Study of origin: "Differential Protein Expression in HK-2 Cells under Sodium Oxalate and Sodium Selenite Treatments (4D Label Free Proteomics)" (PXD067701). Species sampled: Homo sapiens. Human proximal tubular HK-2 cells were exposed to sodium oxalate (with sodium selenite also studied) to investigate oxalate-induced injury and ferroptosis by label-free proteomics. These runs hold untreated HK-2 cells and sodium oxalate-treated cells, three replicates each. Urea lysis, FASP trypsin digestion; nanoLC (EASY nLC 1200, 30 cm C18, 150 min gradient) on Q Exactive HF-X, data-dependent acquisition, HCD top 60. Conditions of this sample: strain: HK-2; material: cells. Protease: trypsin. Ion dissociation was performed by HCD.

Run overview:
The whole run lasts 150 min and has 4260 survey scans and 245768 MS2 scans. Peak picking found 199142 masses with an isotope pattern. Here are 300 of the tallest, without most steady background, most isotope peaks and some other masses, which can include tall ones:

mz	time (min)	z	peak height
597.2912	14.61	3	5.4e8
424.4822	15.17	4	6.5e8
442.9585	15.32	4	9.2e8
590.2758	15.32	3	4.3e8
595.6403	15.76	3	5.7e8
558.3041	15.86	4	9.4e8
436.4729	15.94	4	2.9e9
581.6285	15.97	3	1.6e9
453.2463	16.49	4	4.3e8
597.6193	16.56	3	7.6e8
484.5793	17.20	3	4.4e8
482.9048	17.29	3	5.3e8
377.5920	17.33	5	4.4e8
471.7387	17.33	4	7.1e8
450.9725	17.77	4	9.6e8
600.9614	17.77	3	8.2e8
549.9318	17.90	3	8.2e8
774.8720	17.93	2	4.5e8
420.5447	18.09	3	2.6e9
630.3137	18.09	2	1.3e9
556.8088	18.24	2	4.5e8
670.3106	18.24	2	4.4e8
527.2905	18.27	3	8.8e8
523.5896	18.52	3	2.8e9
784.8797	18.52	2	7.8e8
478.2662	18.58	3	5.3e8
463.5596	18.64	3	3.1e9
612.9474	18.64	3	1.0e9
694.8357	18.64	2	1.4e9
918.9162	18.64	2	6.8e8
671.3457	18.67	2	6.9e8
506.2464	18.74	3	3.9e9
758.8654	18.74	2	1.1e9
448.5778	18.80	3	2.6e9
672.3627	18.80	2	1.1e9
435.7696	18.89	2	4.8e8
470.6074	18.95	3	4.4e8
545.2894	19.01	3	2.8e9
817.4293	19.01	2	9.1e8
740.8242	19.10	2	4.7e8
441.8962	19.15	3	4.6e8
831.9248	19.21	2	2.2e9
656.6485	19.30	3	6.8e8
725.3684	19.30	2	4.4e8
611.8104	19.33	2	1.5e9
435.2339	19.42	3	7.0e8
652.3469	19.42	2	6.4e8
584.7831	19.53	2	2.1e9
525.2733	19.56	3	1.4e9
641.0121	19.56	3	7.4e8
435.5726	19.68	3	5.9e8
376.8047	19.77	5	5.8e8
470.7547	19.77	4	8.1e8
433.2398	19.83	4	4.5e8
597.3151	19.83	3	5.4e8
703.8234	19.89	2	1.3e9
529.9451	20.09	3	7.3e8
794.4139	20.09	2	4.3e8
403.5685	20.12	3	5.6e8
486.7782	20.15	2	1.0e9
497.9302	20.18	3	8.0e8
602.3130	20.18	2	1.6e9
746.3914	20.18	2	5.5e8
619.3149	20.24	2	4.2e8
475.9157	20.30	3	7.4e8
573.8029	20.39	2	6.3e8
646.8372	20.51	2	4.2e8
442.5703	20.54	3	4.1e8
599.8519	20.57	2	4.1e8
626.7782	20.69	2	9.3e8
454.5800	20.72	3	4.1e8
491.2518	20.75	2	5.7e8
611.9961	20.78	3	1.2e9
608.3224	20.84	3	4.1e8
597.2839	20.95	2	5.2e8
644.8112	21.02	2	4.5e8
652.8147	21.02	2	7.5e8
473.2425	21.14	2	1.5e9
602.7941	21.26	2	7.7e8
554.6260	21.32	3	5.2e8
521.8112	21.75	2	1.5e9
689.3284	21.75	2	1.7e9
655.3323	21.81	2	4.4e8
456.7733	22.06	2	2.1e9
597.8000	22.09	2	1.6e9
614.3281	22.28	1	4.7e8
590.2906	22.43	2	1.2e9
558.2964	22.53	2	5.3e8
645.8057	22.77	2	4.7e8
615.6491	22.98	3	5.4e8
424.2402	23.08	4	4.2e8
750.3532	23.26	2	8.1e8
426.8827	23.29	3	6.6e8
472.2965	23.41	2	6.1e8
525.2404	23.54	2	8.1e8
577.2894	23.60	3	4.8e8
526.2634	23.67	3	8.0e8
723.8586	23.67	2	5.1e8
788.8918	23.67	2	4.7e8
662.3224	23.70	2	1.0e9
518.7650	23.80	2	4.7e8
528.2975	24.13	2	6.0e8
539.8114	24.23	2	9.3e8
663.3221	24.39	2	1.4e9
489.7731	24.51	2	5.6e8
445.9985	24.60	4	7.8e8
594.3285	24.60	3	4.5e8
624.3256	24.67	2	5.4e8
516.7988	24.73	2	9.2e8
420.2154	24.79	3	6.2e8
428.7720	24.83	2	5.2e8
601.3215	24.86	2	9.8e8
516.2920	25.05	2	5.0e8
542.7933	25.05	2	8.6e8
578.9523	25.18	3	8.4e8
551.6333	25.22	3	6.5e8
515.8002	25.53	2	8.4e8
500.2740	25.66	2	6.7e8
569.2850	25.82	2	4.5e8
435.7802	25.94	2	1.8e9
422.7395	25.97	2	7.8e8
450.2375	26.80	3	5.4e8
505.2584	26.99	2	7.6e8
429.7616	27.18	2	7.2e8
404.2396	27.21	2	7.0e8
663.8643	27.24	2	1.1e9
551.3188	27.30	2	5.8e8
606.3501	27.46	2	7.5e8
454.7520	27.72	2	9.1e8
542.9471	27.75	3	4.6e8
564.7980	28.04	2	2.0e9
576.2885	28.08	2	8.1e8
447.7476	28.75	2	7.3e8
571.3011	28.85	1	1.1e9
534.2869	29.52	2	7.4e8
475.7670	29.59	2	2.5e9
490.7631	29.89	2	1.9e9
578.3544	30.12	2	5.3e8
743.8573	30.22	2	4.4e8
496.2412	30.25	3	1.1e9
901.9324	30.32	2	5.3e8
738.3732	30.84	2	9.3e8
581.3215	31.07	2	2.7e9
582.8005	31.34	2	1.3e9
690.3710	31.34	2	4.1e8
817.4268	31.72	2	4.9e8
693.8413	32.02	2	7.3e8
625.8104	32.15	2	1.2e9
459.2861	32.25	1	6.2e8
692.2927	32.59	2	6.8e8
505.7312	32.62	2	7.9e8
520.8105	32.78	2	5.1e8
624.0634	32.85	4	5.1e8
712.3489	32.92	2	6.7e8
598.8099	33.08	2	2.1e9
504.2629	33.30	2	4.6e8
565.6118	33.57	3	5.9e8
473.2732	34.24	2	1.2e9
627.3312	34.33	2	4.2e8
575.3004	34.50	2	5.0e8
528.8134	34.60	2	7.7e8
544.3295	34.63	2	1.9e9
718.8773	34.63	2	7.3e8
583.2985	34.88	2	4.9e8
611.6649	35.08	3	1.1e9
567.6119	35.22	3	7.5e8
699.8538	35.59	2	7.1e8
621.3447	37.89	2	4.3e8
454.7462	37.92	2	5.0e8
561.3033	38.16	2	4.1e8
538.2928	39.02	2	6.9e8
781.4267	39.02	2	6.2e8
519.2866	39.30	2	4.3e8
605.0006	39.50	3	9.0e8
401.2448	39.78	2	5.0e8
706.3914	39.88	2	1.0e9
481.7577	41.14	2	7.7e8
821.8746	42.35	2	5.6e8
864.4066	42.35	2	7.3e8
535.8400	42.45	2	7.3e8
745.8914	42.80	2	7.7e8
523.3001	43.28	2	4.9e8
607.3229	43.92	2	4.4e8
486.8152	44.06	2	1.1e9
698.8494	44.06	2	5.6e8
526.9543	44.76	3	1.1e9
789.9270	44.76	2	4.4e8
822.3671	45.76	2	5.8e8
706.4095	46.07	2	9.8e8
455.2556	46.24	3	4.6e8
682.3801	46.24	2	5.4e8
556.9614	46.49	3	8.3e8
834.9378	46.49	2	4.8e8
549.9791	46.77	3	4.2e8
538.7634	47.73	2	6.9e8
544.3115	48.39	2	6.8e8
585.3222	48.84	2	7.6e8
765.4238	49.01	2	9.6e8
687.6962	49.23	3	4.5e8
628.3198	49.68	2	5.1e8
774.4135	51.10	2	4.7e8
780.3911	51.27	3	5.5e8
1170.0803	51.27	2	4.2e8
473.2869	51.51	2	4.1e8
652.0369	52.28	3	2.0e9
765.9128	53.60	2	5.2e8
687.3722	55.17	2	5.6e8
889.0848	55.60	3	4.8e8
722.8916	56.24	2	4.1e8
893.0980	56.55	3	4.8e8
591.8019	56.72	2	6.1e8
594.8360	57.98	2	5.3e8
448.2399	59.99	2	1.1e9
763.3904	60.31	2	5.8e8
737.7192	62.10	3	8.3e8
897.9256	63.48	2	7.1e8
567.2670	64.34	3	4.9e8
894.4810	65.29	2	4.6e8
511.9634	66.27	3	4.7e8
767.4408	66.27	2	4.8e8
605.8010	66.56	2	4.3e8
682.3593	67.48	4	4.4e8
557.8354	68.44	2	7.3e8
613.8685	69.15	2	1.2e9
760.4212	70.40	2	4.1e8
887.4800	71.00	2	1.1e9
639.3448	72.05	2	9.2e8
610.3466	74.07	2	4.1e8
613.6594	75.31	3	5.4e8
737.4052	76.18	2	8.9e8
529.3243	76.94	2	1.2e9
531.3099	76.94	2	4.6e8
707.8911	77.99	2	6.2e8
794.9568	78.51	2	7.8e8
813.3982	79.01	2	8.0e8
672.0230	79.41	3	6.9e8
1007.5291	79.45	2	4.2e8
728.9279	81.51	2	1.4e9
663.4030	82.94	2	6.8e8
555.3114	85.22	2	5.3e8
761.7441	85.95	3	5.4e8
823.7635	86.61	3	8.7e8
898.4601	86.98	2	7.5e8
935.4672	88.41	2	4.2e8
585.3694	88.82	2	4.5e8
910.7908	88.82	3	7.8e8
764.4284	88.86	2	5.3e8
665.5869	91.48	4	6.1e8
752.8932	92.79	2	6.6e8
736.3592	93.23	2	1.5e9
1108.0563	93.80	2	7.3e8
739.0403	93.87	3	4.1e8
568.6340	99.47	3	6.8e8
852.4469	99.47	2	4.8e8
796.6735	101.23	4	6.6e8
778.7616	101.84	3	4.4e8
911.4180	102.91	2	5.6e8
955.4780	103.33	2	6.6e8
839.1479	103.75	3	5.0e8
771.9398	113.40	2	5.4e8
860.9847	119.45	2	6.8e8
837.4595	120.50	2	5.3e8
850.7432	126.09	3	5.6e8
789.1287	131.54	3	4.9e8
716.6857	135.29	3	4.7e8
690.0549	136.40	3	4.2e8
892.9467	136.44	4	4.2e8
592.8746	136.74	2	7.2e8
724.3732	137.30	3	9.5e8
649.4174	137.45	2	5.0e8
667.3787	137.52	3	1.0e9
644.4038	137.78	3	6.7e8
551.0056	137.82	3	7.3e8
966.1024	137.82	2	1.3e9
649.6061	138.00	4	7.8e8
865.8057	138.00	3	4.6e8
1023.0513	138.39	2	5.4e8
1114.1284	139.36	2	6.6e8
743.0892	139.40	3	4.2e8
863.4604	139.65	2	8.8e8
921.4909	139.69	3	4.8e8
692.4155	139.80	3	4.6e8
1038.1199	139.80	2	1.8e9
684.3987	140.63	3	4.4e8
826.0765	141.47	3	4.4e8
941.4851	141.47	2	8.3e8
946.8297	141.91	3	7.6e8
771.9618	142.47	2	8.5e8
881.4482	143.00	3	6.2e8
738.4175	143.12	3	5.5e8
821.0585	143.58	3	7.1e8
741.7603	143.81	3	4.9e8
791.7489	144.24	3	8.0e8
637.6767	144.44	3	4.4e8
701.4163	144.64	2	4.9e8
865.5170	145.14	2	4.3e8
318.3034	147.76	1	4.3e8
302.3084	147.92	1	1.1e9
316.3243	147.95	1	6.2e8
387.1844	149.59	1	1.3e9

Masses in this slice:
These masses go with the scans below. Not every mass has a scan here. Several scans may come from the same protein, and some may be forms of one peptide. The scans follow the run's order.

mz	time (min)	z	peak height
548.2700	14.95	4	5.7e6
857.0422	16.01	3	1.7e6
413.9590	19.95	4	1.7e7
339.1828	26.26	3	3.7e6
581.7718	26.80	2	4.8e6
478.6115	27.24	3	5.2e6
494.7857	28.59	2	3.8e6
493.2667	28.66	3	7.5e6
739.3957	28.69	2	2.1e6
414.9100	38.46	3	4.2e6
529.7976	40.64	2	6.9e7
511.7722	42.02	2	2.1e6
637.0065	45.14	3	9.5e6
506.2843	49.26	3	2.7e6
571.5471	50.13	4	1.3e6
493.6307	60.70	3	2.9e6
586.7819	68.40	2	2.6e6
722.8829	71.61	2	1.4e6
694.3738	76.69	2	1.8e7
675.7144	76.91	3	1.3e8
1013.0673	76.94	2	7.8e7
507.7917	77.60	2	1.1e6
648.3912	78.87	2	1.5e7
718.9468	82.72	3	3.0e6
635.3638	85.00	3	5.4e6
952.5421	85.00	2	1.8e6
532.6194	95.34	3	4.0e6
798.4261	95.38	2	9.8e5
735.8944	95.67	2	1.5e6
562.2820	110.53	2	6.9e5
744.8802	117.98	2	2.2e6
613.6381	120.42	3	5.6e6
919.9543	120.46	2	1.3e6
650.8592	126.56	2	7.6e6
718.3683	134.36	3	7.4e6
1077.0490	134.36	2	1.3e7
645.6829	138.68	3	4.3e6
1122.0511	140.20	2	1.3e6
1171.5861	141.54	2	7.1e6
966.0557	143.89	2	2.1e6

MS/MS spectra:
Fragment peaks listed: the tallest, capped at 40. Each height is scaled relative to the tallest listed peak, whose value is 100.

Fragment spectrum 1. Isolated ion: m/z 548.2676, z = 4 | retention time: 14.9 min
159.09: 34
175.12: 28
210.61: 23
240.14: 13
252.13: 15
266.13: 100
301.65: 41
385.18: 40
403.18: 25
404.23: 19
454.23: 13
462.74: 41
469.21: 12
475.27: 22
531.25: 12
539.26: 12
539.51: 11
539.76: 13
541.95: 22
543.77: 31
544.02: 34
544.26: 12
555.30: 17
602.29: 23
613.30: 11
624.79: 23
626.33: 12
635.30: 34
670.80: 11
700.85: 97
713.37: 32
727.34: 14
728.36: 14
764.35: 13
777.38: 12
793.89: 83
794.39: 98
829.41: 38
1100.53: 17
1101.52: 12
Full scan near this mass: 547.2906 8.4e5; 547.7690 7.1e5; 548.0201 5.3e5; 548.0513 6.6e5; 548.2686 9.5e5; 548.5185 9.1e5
Fragment ions:
175.12	y(1)
240.14	b(2)-H2O
454.23	y(8)-NH3++
462.74	y(8)++
469.21	b(4)-H2O
543.77	prec-H2O++++
544.02	prec-H2O++++ 13C
555.30	y(4)
613.30	y(11)++
624.79	b(11)-H2O++
626.33	y(5)
670.80	y(12)++
713.37	y(6)
727.34	y(13)++
Plausible peptides: {"EKNDIHLDADDPNSADKHR": "probable, 90%"}
From: Protein SCAF11 (SCAF11, Q99590)

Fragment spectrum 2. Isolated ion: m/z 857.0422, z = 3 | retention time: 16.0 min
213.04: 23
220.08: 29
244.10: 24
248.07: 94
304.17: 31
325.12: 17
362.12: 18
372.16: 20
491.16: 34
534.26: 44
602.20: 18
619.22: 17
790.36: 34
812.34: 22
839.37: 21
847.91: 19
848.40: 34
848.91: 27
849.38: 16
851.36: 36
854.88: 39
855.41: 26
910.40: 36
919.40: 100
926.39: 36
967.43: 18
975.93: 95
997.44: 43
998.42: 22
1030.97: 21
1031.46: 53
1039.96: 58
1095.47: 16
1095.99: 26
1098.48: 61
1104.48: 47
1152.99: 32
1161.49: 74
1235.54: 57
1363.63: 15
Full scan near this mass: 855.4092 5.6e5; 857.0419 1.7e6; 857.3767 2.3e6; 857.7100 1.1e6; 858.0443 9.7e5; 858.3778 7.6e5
Fragment ions:
220.08	a(2)
244.10	int NE
248.07	b(2)
304.17	y(2)
362.12	b(3)
372.16	int NEQ
491.16	b(4)
534.26	y(4)
602.20	b(5)-NH3
619.22	b(5)
790.36	y(13)++
812.34	y(6)
851.36	prec-NH3+++
854.88	y(14)++
910.40	y(15)-H2O++
919.40	y(15)++
926.39	y(7)
967.43	y(16)-NH3++
975.93	y(16)++
997.44	y(8)
1030.97	y(17)-H2O++
1031.46	y(17)-NH3++
1039.96	y(17)++
1095.47	y(18)-H2O++
1095.99	y(18)-NH3++
1098.48	y(9)
1104.48	y(18)++
1152.99	y(19)-NH3++
1161.49	y(19)++
1235.54	y(10)
1363.63	y(11)
Plausible peptides: {"SC[Carbamidomethyl]NEQIEESEKHTANYDTEER": "secure, 99%"}
From: Protein SCAF11 (SCAF11, Q99590)

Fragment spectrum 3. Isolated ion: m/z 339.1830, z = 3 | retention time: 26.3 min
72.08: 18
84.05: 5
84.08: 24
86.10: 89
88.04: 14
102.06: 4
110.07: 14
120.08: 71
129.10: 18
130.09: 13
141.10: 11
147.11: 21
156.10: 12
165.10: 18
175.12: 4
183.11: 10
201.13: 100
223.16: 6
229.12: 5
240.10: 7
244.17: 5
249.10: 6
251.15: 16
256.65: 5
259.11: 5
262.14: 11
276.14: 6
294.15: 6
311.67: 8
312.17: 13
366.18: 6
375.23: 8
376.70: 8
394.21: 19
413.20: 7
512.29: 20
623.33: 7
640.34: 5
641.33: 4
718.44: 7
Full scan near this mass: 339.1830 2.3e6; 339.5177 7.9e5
Fragment ions:
84.05	Imm-Q-NH3
84.08	Imm-K-NH3
86.10	Imm-L/I
88.04	a(1)
110.07	Imm-H
120.08	Imm-F
129.10	y(1)-H2O
130.09	y(1)-NH3
147.11	y(1)
201.13	a(2)
223.16	int HL-CO
229.12	b(2)
251.15	int HL
256.65	y(4)++
262.14	y(2)
276.14	int FQ
311.67	y(5)-H2O++
312.17	y(5)-NH3++
366.18	int HLD
375.23	y(3)
394.21	y(6)++
413.20	int FQH
512.29	y(4)
623.33	y(5)-NH3
640.34	y(5)
Plausible peptides: {"DIFQHLDK": "secure, 99%"}
From: Multiple inositol polyphosphate phosphatase 1 (MINPP1, Q9UNW1)

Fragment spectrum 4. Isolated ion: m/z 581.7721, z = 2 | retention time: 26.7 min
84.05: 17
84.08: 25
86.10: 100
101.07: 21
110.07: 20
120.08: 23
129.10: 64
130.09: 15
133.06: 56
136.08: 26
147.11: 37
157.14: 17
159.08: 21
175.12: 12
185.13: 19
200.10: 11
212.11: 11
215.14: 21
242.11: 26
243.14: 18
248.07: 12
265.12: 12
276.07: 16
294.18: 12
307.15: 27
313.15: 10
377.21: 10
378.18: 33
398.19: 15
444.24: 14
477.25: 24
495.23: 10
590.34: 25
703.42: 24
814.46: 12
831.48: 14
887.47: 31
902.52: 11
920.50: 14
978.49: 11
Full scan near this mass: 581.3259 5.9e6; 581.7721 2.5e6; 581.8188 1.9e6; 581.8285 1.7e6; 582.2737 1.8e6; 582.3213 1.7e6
Fragment ions:
84.05	Imm-E-H2O
84.08	Imm-K-NH3
86.10	Imm-L/I
129.10	y(1)-H2O
130.09	y(1)-NH3
147.11	y(1)
248.07	a(2)
276.07	b(2)
377.21	y(3)
398.19	int PNW
444.24	y(7)++
887.47	y(7)
Plausible peptides: {"DC[Carbamidomethyl]PNWITEK": "outside chance, 30%", "something else": "favoured, 70%"}
From: Protein SCAF11 (SCAF11, Q99590), if the peptide is right

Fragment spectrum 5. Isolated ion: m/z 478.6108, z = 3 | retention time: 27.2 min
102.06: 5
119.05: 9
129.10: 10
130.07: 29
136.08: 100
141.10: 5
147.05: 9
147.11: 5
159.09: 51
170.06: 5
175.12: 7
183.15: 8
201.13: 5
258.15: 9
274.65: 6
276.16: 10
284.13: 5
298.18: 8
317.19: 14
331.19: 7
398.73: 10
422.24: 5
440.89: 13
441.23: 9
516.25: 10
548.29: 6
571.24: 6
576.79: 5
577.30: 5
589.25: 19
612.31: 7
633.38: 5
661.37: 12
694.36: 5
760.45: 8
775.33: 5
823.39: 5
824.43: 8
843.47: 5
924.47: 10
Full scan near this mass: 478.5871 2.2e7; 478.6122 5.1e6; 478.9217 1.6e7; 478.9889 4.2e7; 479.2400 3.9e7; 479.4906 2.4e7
Fragment ions:
102.06	Imm-E
175.12	y(1)
548.29	y(9)-NH3++
760.45	b(7)
Plausible peptides: {"ALHVELPSQQRR": "uncertain, 60%", "something else": "uncertain, 40%"}
From: UV radiation resistance-associated gene protein (UVRAG, Q9P2Y5), if the peptide is right

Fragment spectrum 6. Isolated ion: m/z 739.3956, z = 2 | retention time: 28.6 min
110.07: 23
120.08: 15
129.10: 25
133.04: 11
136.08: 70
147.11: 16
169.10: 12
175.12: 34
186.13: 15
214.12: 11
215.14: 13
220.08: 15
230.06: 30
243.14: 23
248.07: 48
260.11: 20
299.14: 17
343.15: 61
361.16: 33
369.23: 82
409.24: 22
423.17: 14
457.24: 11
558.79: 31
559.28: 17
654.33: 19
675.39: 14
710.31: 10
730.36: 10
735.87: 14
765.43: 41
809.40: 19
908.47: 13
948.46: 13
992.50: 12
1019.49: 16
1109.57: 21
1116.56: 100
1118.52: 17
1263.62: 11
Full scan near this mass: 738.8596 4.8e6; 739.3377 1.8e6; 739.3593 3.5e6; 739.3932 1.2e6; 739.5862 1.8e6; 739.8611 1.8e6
Fragment ions:
110.07	Imm-H
175.12	y(1)
215.14	a(2)
243.14	b(2)
369.23	y(3)
457.24	b(4)
809.40	y(7)
908.47	y(8)
1109.57	b(10)
Plausible peptides: {"IEVDLVTHSDPPR": "secure, 99%"}
From: Nuclear factor NF-kappa-B p100 subunit (NFKB2, Q00653)
Further peaks fit a co-eluting peptide: C[Carbamidomethyl]SLPAEEDSVLEK (2+), giving y(1) 147.11, b(2) 248.07, b(3) 361.16, y(8) 948.46, y(9) 1019.49, y(10) 1116.56

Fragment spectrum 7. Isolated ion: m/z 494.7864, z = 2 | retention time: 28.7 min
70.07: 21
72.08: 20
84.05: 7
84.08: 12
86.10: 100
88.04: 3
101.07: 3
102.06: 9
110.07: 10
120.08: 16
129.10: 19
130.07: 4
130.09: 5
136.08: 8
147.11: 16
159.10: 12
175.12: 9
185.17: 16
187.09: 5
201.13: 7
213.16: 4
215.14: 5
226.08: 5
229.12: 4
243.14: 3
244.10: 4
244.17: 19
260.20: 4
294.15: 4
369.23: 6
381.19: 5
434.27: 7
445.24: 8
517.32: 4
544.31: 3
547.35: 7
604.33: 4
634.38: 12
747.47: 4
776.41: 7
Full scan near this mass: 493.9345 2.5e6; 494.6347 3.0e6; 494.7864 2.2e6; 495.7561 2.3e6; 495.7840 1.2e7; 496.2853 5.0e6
Fragment ions: no assignments
Plausible peptides: not identified

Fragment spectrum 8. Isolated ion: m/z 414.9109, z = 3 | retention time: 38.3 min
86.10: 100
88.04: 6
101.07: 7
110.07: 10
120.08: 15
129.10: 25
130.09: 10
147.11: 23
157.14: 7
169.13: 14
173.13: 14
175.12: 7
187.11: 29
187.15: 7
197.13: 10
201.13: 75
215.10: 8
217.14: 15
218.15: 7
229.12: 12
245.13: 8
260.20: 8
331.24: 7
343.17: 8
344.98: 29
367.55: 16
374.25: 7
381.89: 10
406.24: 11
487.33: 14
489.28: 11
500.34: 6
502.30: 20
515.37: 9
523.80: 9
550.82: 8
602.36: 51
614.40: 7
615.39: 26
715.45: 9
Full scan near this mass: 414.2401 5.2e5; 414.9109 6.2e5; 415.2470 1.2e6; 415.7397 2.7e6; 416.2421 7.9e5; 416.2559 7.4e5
Fragment ions: no assignments
Plausible peptides: no peptide assigned

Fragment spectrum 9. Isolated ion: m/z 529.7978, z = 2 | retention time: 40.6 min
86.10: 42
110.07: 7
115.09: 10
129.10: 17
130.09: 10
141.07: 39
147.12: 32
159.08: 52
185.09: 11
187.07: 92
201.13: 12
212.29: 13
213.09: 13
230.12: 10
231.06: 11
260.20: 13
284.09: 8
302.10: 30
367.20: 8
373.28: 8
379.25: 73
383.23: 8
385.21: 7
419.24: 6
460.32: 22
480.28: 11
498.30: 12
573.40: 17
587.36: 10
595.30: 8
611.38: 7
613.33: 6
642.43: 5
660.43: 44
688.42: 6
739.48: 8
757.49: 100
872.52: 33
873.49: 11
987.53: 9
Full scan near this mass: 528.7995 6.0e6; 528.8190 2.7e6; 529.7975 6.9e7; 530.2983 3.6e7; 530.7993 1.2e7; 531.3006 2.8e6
Fragment ions:
86.10	Imm-L/I
129.10	y(1)-H2O
130.09	y(1)-NH3
147.12	y(1)
159.08	a(2)
185.09	int PS
187.07	b(2)
201.13	int SL
213.09	int DP
231.06	int DD
260.20	y(2)
284.09	b(3)-H2O
302.10	b(3)
373.28	y(3)
379.25	y(7)++
385.21	int PSLS
460.32	y(4)
498.30	int PSLSL
573.40	y(5)
611.38	int PSLSLI
642.43	y(6)-H2O
660.43	y(6)
739.48	y(7)-H2O
757.49	y(7)
872.52	y(8)
987.53	y(9)
Plausible peptides: {"ADDPSLSLIK": "secure, 99%"}
From: Dolichyl-diphosphooligosaccharide--protein glycosyltransferase 48 kDa subunit (DDOST, P39656)

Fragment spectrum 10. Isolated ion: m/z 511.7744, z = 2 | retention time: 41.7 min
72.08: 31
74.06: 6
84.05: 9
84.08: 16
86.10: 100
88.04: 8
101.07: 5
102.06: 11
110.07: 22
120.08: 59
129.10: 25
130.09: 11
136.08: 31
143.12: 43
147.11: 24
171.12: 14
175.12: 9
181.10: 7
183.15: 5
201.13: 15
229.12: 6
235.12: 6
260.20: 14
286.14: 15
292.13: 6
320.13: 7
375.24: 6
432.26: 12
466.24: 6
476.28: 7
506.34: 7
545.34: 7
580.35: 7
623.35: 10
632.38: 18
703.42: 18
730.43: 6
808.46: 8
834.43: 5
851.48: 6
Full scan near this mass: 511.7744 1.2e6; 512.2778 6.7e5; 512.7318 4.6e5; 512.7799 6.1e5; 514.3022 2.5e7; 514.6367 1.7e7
Fragment ions:
86.10	Imm-L/I
88.04	a(1)
120.08	Imm-F
175.12	y(1)
292.13	a(3)
320.13	b(3)
375.24	y(3)
432.26	y(4)
545.34	y(5)
632.38	y(6)
703.42	y(7)
Plausible peptides: {"DGFASIGISR": "probable, 95%"}
From: EH domain-binding protein 1 (EHBP1, Q8NDI1)

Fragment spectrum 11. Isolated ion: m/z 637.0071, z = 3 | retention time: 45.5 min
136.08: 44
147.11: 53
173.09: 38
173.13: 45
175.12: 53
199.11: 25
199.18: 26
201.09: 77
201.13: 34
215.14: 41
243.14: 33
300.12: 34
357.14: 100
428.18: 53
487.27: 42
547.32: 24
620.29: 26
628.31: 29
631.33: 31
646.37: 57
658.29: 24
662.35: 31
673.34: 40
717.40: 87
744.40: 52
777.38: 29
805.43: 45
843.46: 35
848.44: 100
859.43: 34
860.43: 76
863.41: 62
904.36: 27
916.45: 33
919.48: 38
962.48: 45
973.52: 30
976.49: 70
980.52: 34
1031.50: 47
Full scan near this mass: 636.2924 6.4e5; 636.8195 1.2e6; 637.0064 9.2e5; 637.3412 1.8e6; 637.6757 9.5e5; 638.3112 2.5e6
Fragment ions:
173.09	a(2)
175.12	y(1)
201.09	b(2)
547.32	y(10)++
631.33	y(6)
662.35	y(12)++
744.40	y(7)
805.43	y(15)++
843.46	y(8)
859.43	b(17)-NH3++
919.48	y(17)++
980.52	y(9)
Plausible peptides: {"AEVSQATELHVLDVAGNR": "secure, 99%"}
From: Leucine-rich repeat-containing protein 1 (LRRC1, Q9BTT6)

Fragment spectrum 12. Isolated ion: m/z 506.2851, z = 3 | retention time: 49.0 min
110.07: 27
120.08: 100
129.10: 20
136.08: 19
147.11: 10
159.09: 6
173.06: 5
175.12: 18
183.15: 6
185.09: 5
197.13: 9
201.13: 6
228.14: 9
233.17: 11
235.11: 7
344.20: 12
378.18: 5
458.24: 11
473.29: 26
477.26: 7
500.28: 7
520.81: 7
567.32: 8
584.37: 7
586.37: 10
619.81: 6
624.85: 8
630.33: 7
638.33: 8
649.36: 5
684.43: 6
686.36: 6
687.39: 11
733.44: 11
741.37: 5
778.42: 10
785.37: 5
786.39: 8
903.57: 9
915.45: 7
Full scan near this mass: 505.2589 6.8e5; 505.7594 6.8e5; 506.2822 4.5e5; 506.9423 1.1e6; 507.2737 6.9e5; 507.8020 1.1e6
Fragment ions:
120.08	Imm-F
129.10	y(1)-H2O
147.11	y(1)
201.13	y(2)-NH3
344.20	y(6)++
378.18	y(3)
477.26	y(4)
500.28	prec-H2O+++
520.81	b(10)++
630.33	b(6)
687.39	y(6)
Plausible peptides: {"AGKPFELSPLVC[Carbamidomethyl]AK": "probable, 85%", "something else": "outside chance, 15%"}
From: Zinc finger C3HC-type protein 1 (ZC3HC1, Q86WB0)

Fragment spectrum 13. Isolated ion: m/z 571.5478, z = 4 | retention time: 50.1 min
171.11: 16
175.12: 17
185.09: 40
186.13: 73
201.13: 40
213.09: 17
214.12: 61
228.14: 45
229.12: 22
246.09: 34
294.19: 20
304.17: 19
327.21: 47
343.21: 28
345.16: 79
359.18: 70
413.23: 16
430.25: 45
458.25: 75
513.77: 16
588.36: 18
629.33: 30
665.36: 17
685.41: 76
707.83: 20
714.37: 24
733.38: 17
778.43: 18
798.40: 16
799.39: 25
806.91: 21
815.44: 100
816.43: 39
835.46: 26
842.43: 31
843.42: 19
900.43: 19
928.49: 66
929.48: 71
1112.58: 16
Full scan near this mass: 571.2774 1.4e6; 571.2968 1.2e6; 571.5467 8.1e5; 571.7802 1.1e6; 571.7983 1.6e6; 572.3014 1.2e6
Fragment ions:
175.12	y(1)
343.21	y(6)++
588.36	y(5)
685.41	y(6)
707.83	b(13)++
Plausible peptides: {"HLDGKDENFAATDAIPSNVLR": "uncertain, 60%", "something else": "uncertain, 40%"}
From: M-phase phosphoprotein 8 (MPHOSPH8, Q99549), if the peptide is right

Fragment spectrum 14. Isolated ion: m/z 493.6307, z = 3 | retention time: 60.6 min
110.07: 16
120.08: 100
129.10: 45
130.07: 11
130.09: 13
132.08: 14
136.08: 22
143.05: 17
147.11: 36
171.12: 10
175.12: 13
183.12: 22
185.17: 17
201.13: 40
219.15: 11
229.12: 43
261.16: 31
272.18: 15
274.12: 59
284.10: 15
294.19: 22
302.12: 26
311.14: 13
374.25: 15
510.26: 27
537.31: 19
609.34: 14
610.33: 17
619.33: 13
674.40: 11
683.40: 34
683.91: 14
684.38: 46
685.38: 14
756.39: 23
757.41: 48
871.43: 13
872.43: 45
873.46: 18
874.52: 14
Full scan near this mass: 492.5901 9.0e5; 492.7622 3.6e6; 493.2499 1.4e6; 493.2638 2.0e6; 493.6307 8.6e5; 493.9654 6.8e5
Fragment ions:
110.07	Imm-H
129.10	y(1)-H2O
130.09	y(1)-NH3
147.11	y(1)
171.12	b(2)
610.33	b(12)++
674.40	y(6)
683.40	y(13)++
874.52	y(8)
Plausible peptides: {"IGPLSHSILTEAIK": "favoured, 75%", "something else": "outside chance, 25%"}
From: Ribonucleases P/MRP protein subunit POP1 (POP1, Q99575), if the peptide is right

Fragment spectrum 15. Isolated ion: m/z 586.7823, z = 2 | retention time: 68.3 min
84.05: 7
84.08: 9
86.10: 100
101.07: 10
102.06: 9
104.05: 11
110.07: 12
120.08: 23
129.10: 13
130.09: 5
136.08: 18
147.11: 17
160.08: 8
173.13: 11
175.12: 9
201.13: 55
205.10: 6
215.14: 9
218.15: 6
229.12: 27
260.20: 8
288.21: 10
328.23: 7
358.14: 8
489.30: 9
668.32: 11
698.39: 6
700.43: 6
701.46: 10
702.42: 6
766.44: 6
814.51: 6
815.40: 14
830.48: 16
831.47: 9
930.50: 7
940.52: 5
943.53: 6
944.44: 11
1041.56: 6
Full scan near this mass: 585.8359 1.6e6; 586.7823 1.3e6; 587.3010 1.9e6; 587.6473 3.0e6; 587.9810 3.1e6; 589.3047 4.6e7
Fragment ions:
84.05	Imm-E-H2O
86.10	Imm-L/I
102.06	Imm-E
120.08	Imm-F
136.08	Imm-Y
175.12	y(1)
201.13	a(2)
229.12	b(2)
668.32	y(5)
815.40	y(6)
944.44	y(7)
Plausible peptides: {"DLEFC[Carbamidomethyl]LYGR": "secure, 98%"}
From: Sortilin (SORT1, Q99523)

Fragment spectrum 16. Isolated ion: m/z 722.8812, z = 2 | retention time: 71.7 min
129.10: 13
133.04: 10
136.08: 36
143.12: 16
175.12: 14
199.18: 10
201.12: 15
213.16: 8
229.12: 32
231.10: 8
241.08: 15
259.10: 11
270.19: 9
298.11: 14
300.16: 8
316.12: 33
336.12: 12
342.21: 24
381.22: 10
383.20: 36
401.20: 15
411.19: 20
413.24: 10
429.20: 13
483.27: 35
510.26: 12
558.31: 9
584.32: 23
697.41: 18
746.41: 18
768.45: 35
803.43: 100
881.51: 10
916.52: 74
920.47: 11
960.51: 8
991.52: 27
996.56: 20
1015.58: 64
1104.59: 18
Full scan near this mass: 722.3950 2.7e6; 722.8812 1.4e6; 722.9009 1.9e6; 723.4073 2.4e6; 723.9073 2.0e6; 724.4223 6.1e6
Fragment ions:
136.08	Imm-Y
175.12	y(1)
300.16	int DIA
336.12	b(3)
413.24	int LDIA
483.27	y(4)
584.32	y(5)
697.41	y(6)
768.45	y(7)
881.51	y(8)
996.56	y(9)
Plausible peptides: {"GDYLDIAITPPNR": "probable, 90%"}
From: Histone deacetylase complex subunit SAP18 (SAP18, O00422)

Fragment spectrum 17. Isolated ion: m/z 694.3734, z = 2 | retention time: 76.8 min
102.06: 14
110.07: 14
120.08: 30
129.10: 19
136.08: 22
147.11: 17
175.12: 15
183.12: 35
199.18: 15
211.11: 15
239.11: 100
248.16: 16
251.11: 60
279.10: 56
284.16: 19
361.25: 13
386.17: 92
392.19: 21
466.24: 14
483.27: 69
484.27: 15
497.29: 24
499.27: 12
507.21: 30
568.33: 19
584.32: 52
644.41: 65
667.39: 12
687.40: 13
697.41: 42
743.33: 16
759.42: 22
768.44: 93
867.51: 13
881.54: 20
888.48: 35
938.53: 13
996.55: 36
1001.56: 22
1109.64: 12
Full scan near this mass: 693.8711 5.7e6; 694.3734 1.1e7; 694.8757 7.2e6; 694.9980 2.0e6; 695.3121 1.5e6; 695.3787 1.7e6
Against scan 16, this peptide measures about 57.02 Da lighter. The peaks in common include that scan's y(1), y(4), y(5), y(6), y(7) and y(9). Shifted by that mass: that scan's b(3) to 279.10 (b(2) here).
Fragment ions:
136.08	Imm-Y
175.12	y(1)
251.11	a(2)
279.10	b(2)
392.19	b(3)
466.24	y(4)-NH3
483.27	y(4)
507.21	b(4)
584.32	y(5)
697.41	y(6)
768.44	y(7)
881.54	y(8)
996.55	y(9)
1109.64	y(10)
Plausible peptides: {"DYLDIAITPPNR": "secure, 99%"}
From: Histone deacetylase complex subunit SAP18 (SAP18, O00422)

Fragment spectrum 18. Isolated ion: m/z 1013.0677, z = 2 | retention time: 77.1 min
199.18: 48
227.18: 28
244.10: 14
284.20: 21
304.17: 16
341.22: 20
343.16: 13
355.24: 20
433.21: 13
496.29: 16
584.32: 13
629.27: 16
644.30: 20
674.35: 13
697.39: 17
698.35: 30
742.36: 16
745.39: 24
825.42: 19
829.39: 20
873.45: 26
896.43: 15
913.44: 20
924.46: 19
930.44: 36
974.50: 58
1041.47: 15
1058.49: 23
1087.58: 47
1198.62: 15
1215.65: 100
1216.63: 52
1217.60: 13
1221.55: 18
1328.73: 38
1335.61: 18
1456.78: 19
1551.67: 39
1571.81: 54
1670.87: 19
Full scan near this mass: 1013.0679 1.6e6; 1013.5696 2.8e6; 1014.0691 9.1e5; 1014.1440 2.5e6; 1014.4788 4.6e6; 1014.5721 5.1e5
Fragment ions:
199.18	a(2)
227.18	b(2)
244.10	int DQ
284.20	b(3)
304.17	y(2)
341.22	int IGAV
343.16	int VDQ
355.24	b(4)
433.21	y(3)
674.35	y(5)
697.39	b(7)
745.39	y(6)
873.45	y(7)
974.50	y(8)
1087.58	y(9)
1198.62	y(10)-NH3
1215.65	y(10)
1328.73	y(11)
1456.78	y(12)
1571.81	y(13)
1670.87	y(14)
Plausible peptides: {"IIGAVDQIQLTQAQLEER": "secure, 99%"}
From: Caveolae-associated protein 1 (CAVIN1, Q6NZI2)

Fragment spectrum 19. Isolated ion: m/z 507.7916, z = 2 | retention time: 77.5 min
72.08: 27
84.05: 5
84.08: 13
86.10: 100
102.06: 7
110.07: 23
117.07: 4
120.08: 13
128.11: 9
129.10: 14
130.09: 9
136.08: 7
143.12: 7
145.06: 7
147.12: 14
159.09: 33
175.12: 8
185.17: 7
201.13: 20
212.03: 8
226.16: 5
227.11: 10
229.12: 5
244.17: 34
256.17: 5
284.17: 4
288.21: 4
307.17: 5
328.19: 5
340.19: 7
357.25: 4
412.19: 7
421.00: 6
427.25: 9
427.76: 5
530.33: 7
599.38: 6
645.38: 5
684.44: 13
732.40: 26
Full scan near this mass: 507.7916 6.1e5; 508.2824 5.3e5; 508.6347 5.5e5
Fragment ions:
72.08	Imm-V
84.08	Imm-K-NH3
86.10	Imm-L/I
117.07	a(2)
129.10	y(1)-H2O
130.09	y(1)-NH3
145.06	b(2)
147.12	y(1)
159.09	Imm-W
244.17	y(2)
357.25	y(3)
427.25	y(7)-NH3++
Plausible peptides: {"SGWDVLLPK": "probable, 95%"}
From: Ribonucleases P/MRP protein subunit POP1 (POP1, Q99575)

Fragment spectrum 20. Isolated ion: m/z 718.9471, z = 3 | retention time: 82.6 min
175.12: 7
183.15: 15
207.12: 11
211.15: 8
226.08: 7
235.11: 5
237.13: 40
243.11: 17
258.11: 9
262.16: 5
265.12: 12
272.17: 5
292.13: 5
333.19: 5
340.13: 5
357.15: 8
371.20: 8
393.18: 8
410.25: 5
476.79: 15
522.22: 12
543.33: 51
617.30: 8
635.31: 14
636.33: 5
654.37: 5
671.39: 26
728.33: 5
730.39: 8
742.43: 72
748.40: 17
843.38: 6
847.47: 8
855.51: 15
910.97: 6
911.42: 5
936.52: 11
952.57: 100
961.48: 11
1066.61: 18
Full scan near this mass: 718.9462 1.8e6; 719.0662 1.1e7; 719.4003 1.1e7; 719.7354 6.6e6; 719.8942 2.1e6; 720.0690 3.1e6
Fragment ions: no assignments
Plausible peptides: not identified

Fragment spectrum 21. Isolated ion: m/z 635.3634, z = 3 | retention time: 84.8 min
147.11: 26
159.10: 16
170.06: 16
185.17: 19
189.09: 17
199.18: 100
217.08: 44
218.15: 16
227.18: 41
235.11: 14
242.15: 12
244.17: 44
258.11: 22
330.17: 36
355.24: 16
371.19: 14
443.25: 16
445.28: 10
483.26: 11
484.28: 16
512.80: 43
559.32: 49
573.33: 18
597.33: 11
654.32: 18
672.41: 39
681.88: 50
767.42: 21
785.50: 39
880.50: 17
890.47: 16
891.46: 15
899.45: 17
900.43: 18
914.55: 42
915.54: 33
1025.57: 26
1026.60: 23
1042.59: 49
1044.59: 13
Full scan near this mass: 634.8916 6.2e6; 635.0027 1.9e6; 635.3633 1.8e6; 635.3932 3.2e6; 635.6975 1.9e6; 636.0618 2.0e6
Fragment ions:
147.11	y(1)
189.09	a(2)
217.08	b(2)
330.17	b(3)
355.24	int QLI
443.25	b(4)
483.26	int PGSQL
654.32	y(6)
681.88	y(13)++
767.42	y(7)
880.50	y(8)
Plausible peptides: {"SELLVPGSQLILGPHESK": "probable, 90%"}
From: Ribonucleases P/MRP protein subunit POP1 (POP1, Q99575)

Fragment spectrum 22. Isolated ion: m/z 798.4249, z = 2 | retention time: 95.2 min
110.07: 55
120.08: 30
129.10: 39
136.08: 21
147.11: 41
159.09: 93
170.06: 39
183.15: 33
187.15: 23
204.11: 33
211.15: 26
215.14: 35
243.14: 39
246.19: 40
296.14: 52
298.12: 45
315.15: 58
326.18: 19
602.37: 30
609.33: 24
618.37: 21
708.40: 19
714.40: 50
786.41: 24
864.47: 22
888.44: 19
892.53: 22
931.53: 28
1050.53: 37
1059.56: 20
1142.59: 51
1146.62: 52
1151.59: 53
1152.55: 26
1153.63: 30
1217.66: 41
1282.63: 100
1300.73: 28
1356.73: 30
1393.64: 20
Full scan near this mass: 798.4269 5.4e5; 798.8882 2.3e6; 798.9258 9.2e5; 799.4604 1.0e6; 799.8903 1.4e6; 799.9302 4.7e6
Fragment ions:
110.07	Imm-H
120.08	Imm-F
129.10	y(1)-H2O
147.11	y(1)
246.19	y(2)
296.14	b(3)
609.33	y(5)
708.40	y(6)
888.44	b(8)
892.53	y(8)
1153.63	y(10)
1300.73	y(11)
Plausible peptides: {"GTHFNFAIVFTDVK": "secure, 99%"}
From: Histone deacetylase complex subunit SAP18 (SAP18, O00422)

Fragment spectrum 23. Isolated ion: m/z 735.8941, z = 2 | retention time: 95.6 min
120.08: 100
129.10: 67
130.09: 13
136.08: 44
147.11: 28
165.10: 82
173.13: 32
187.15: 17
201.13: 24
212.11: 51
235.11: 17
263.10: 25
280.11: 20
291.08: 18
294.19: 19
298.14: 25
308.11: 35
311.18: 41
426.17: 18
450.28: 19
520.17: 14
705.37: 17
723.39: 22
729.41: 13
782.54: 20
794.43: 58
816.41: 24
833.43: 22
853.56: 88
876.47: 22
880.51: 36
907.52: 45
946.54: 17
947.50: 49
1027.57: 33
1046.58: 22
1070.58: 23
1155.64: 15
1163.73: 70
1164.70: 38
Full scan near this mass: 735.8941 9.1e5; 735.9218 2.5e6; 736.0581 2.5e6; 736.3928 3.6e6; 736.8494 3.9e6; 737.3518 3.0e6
Fragment ions:
120.08	Imm-F
298.14	b(3)-H2O
1027.57	y(9)
1155.64	y(10)
Plausible peptides: {"DSIQFSSALVFTR": "uncertain, 60%", "something else": "uncertain, 40%"}
From: Glycosylated lysosomal membrane protein (GLMP, Q8WWB7), if the peptide is right

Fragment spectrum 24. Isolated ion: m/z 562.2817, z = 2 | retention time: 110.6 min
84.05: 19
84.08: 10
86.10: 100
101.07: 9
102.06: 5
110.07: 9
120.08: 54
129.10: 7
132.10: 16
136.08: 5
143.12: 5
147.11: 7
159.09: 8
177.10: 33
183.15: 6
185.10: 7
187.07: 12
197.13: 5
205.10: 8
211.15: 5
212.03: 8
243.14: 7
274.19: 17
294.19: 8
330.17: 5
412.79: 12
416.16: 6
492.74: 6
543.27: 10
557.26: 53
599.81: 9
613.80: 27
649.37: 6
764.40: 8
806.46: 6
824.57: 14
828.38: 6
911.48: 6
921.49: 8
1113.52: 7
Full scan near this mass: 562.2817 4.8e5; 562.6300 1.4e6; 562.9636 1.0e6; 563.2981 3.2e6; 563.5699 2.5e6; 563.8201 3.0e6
Fragment ions:
86.10	Imm-L/I
120.08	Imm-F
185.10	a(2)
274.19	y(2)
649.37	y(5)
764.40	y(6)
911.48	y(7)
Plausible peptides: {"DPFDLFDVR": "favoured, 65%", "something else": "outside chance, 35%"}
From: Guanine nucleotide exchange factor VAV2 (VAV2, P52735), if the peptide is right

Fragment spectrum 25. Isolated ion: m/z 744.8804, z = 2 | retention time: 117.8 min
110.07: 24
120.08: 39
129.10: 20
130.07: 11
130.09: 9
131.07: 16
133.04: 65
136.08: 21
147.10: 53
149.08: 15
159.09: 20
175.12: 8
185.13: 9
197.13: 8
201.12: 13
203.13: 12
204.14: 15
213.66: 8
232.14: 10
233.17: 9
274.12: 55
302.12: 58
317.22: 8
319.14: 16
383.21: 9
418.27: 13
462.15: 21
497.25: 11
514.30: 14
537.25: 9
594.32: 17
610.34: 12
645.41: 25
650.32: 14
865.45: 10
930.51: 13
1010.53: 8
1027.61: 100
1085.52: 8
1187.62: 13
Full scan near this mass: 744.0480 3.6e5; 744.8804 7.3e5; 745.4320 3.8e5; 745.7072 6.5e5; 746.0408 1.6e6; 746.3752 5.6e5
Fragment ions:
129.10	y(1)-H2O
130.09	y(1)-NH3
133.04	Imm-C(cam)
159.09	Imm-W
204.14	y(2)
274.12	a(2)
302.12	b(2)
317.22	y(3)
418.27	y(4)
462.15	b(3)
514.30	y(9)++
594.32	y(10)++
610.34	int PWVNI
645.41	y(6)
1027.61	y(9)
1187.62	y(10)
Plausible peptides: {"DWC[Carbamidomethyl]PWVNITLGK": "probable, 90%"}
From: Zinc finger C3HC-type protein 1 (ZC3HC1, Q86WB0)

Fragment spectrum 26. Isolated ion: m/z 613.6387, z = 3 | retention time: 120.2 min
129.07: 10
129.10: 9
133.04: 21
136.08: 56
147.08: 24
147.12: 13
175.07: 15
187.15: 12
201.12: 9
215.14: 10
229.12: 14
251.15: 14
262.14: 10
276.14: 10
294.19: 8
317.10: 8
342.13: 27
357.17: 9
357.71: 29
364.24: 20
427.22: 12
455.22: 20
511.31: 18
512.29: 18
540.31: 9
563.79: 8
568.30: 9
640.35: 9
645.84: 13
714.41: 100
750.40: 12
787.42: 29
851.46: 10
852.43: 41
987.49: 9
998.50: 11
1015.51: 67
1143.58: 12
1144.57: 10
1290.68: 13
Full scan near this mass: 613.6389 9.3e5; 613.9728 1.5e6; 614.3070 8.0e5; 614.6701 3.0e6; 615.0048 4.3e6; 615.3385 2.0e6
Against scan 3, this peptide measures about 823.37 Da heavier. Shared peaks include that scan's y(1), y(2), y(4) and y(5).
Fragment ions:
129.10	y(1)-H2O
133.04	Imm-C(cam)
147.08	a(2)
147.12	y(1)
175.07	b(2)
262.14	y(2)
317.10	b(3)-H2O
512.29	y(4)
563.79	y(9)-NH3++
640.35	y(5)
645.84	y(10)++
787.42	y(6)
998.50	y(8)-NH3
1015.51	y(8)
1143.58	y(9)
1290.68	y(10)
Plausible peptides: {"SSC[Carbamidomethyl]TLFQDIFQHLDK": "secure, 99%"}
From: Multiple inositol polyphosphate phosphatase 1 (MINPP1, Q9UNW1)

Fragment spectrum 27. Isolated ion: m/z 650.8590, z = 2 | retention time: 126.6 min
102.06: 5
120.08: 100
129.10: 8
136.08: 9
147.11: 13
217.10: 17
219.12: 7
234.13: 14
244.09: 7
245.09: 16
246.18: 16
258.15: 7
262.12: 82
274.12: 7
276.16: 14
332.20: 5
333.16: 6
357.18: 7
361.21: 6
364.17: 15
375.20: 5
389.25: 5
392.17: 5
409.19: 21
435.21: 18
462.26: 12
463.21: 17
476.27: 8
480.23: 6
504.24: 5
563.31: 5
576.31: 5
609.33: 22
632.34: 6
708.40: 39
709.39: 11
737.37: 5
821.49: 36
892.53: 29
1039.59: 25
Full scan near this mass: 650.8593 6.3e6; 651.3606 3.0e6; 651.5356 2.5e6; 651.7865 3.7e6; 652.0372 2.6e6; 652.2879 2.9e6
Relative to scan 22, the neutral mass is about 295.13 Da lighter. Recurring here: that scan's y(2), y(5), y(6) and y(8).
Fragment ions:
120.08	Imm-F
129.10	y(1)-H2O
219.12	int FA
234.13	a(2)
245.09	b(2)-NH3
246.18	y(2)
262.12	b(2)
332.20	int FAI
333.16	int NFA
361.21	y(3)
409.19	b(3)
462.26	y(4)
480.23	b(4)
609.33	y(5)
708.40	y(6)
821.49	y(7)
892.53	y(8)
1039.59	y(9)
Plausible peptides: {"FNFAIVFTDVK": "secure, 99%"}
From: Histone deacetylase complex subunit SAP18 (SAP18, O00422)

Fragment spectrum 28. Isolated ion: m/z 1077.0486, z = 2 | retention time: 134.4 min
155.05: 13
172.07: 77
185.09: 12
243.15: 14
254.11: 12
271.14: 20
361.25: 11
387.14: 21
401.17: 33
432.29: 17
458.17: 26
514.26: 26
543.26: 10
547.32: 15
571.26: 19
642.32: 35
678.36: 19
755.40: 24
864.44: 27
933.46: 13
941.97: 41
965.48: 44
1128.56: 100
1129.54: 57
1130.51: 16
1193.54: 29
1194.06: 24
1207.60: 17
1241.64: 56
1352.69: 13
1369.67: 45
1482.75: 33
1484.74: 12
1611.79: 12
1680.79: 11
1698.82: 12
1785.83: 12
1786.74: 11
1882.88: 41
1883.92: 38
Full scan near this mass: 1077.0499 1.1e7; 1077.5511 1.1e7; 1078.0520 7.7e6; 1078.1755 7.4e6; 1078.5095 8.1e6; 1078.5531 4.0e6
Fragment ions:
155.05	b(2)-NH3
172.07	b(2)
185.09	int PS
243.15	a(3)
254.11	b(3)-NH3
271.14	b(3)
361.25	y(3)
401.17	int PSSE
432.29	y(4)
514.26	int PSSEL
547.32	y(5)
642.32	int PSSELQ
678.36	y(6)
864.44	y(7)
933.46	y(16)-NH3++
941.97	y(16)++
965.48	y(8)
1128.56	y(9)
1241.64	y(10)
1352.69	y(11)-NH3
1369.67	y(11)
1482.75	y(12)
1611.79	y(13)
1698.82	y(14)
Plausible peptides: {"GNVPSSELQIYTWMDATLK": "secure, 99%"}
From: Histone deacetylase complex subunit SAP18 (SAP18, O00422)

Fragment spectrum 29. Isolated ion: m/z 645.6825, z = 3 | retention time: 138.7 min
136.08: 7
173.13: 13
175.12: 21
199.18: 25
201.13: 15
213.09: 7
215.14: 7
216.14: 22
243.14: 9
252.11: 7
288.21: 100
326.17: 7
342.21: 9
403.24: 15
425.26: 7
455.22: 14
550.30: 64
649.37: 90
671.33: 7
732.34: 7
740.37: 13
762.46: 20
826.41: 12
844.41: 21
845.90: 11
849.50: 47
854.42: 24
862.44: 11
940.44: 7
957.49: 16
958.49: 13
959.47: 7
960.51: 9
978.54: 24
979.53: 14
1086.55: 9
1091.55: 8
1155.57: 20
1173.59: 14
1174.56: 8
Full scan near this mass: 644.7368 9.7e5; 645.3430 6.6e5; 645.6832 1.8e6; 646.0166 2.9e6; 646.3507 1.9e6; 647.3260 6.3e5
Fragment ions:
173.13	int SL-CO
175.12	y(1)
201.13	int SL
213.09	int PD
215.14	int LE-CO
216.14	b(2)
243.14	int LE
288.21	y(2)
326.17	int PDL
403.24	y(3)
455.22	int PDLE
550.30	y(4)
649.37	y(5)
762.46	y(6)
826.41	b(8)-H2O
844.41	b(8)
849.50	y(7)
957.49	b(9)
978.54	y(8)
1155.57	b(11)-H2O
1173.59	b(11)
Plausible peptides: {"SKPDLESSLESLVFDLR": "secure, 99%"}
From: M-phase phosphoprotein 8 (MPHOSPH8, Q99549)

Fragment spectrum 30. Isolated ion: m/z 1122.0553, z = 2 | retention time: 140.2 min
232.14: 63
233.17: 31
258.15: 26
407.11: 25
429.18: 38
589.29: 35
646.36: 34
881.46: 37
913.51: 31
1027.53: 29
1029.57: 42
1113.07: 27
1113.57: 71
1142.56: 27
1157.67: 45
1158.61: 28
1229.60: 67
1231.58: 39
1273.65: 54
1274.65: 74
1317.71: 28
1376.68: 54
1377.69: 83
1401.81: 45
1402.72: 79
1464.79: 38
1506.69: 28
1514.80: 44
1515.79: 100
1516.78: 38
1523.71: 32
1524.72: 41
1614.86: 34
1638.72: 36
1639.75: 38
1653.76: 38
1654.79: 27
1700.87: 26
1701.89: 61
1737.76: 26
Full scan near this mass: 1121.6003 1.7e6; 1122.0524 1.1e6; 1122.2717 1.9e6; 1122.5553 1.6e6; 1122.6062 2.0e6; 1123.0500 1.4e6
Fragment ions:
233.17	a(2)
258.15	y(2)-NH3
646.36	y(6)
1027.53	y(9)
1142.56	y(10)
1229.60	y(11)
1376.68	y(12)
1377.69	y(12) 13C
1506.69	y(13)-NH3
1523.71	y(13)
1524.72	y(13) 13C
1638.72	y(14)
Plausible peptides: {"IFSGSLDFFSDSFFNSAVQK": "probable, 90%"}
From: Dolichyl-diphosphooligosaccharide--protein glycosyltransferase 48 kDa subunit (DDOST, P39656)

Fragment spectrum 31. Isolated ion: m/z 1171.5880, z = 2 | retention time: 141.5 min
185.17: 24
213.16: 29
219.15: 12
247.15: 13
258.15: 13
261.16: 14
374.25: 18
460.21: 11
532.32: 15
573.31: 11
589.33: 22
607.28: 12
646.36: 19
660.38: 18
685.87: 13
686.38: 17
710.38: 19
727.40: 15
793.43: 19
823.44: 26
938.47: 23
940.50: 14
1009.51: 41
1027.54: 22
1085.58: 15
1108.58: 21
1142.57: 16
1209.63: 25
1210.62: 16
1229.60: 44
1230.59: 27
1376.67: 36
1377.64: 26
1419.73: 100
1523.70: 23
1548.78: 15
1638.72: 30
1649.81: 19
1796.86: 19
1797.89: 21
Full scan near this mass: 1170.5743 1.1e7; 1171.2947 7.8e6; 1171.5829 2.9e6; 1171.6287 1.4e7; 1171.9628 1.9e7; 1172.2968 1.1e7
Compared with scan 30, the neutral mass is about 99.07 Da heavier. Recurring here: scan 30's y(6), y(9), y(10), y(11) and y(12).
Fragment ions:
185.17	a(2)
213.16	b(2)
258.15	y(2)-NH3
374.25	y(3)
532.32	y(5)
573.31	b(6)-H2O
646.36	y(6)
686.38	b(7)-H2O
793.43	y(7)
940.50	y(8)
1009.51	y(9)-H2O
1027.54	y(9)
1142.57	y(10)
1229.60	y(11)
1376.67	y(12)
Plausible peptides: {"VIFSGSLDFFSDSFFNSAVQK": "secure, 99%"}
From: Dolichyl-diphosphooligosaccharide--protein glycosyltransferase 48 kDa subunit (DDOST, P39656)

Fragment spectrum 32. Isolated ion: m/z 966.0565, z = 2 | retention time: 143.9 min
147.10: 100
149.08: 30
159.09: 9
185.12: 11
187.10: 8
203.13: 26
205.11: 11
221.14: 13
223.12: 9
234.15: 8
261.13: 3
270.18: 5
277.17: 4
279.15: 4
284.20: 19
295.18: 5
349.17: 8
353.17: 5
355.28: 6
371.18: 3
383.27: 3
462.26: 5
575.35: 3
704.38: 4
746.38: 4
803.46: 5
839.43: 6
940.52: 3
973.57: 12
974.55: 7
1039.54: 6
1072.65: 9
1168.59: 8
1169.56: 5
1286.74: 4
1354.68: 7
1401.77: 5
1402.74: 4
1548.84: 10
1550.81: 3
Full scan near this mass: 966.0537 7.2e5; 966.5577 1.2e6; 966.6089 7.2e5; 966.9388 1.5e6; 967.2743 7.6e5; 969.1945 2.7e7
Fragment ions:
159.09	Imm-W
746.38	b(8)
940.52	b(10)-H2O
973.57	y(8)
1072.65	y(9)
1401.77	b(14)
Plausible peptides: {"SLSGTGRSLVGSWLKLNR": "uncertain, 60%", "something else": "uncertain, 40%"}
From: Uncharacterized protein KIAA0930 (KIAA0930, Q6ICG6), if the peptide is right

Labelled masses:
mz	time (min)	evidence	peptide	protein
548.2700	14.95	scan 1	EKNDIHLDADDPNSADKHR	SCAF11
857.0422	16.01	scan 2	SC[Carbamidomethyl]NEQIEESEKHTANYDTEER	SCAF11
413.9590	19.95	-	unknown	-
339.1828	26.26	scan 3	DIFQHLDK	MINPP1
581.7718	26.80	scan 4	DC[Carbamidomethyl]PNWITEK (only a guess)	SCAF11, if the peptide is right
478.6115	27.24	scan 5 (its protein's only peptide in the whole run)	ALHVELPSQQRR (uncertain)	UVRAG, if the peptide is right (rests on one peptide)
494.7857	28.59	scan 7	unknown	-
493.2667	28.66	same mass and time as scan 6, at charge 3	IEVDLVTHSDPPR	NFKB2
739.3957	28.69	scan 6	IEVDLVTHSDPPR	NFKB2
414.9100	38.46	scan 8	unknown	-
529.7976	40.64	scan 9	ADDPSLSLIK	DDOST
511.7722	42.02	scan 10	DGFASIGISR	EHBP1
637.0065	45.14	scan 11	AEVSQATELHVLDVAGNR	LRRC1
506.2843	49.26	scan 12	AGKPFELSPLVC[Carbamidomethyl]AK	ZC3HC1
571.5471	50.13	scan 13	HLDGKDENFAATDAIPSNVLR (uncertain)	MPHOSPH8, if the peptide is right
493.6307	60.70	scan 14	IGPLSHSILTEAIK (uncertain)	POP1, if the peptide is right
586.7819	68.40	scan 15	DLEFC[Carbamidomethyl]LYGR	SORT1
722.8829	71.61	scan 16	GDYLDIAITPPNR	SAP18
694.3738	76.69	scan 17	DYLDIAITPPNR	SAP18
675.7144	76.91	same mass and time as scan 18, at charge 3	IIGAVDQIQLTQAQLEER	CAVIN1
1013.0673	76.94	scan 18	IIGAVDQIQLTQAQLEER	CAVIN1
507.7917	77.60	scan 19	SGWDVLLPK	POP1
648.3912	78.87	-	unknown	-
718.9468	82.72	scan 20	unknown	-
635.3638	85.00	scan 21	SELLVPGSQLILGPHESK	POP1
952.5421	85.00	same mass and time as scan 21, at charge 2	SELLVPGSQLILGPHESK	POP1
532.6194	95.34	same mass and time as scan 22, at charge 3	GTHFNFAIVFTDVK	SAP18
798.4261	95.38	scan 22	GTHFNFAIVFTDVK	SAP18
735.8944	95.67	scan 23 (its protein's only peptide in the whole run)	DSIQFSSALVFTR (uncertain)	GLMP, if the peptide is right (rests on one peptide)
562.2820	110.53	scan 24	DPFDLFDVR (uncertain)	VAV2, if the peptide is right
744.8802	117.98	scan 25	DWC[Carbamidomethyl]PWVNITLGK	ZC3HC1
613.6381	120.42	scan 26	SSC[Carbamidomethyl]TLFQDIFQHLDK	MINPP1
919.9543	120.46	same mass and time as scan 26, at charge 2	SSC[Carbamidomethyl]TLFQDIFQHLDK	MINPP1
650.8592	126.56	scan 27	FNFAIVFTDVK	SAP18
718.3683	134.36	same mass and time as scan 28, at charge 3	GNVPSSELQIYTWMDATLK	SAP18
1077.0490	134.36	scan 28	GNVPSSELQIYTWMDATLK	SAP18
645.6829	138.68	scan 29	SKPDLESSLESLVFDLR	MPHOSPH8
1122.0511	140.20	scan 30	IFSGSLDFFSDSFFNSAVQK	DDOST
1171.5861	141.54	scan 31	VIFSGSLDFFSDSFFNSAVQK	DDOST
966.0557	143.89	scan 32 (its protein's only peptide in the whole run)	SLSGTGRSLVGSWLKLNR (uncertain)	KIAA0930, if the peptide is right (rests on one peptide)

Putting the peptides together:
- Scans 1 and 2: 2 peptides of Protein SCAF11 (SCAF11, Q99590). These scans cover residues 449-469 and 999-1017 of its 1463 residues. Scan 4 may belong here too.
- Scans 3 and 26: 2 peptides of Multiple inositol polyphosphate phosphatase 1 (MINPP1, Q9UNW1). These scans cover residues 335-349 of its 487 residues.
- Scans 9, 30 and 31: 3 peptides of Dolichyl-diphosphooligosaccharide--protein glycosyltransferase 48 kDa subunit (DDOST, P39656). These scans cover residues 79-88 and 255-275 of its 456 residues.
- Scans 12 and 25: 2 peptides of Zinc finger C3HC-type protein 1 (ZC3HC1, Q86WB0). These scans cover residues 91-104 and 427-438 of its 502 residues.
- Scans 16, 17, 22, 27 and 28: 5 peptides of Histone deacetylase complex subunit SAP18 (SAP18, O00422). These scans cover residues 49-67, 84-97 and 130-142 of its 153 residues.
- Scans 19 and 21: 2 peptides of Ribonucleases P/MRP protein subunit POP1 (POP1, Q99575). These scans cover residues 577-594 and 616-624 of its 1024 residues. Scan 14 may belong here too.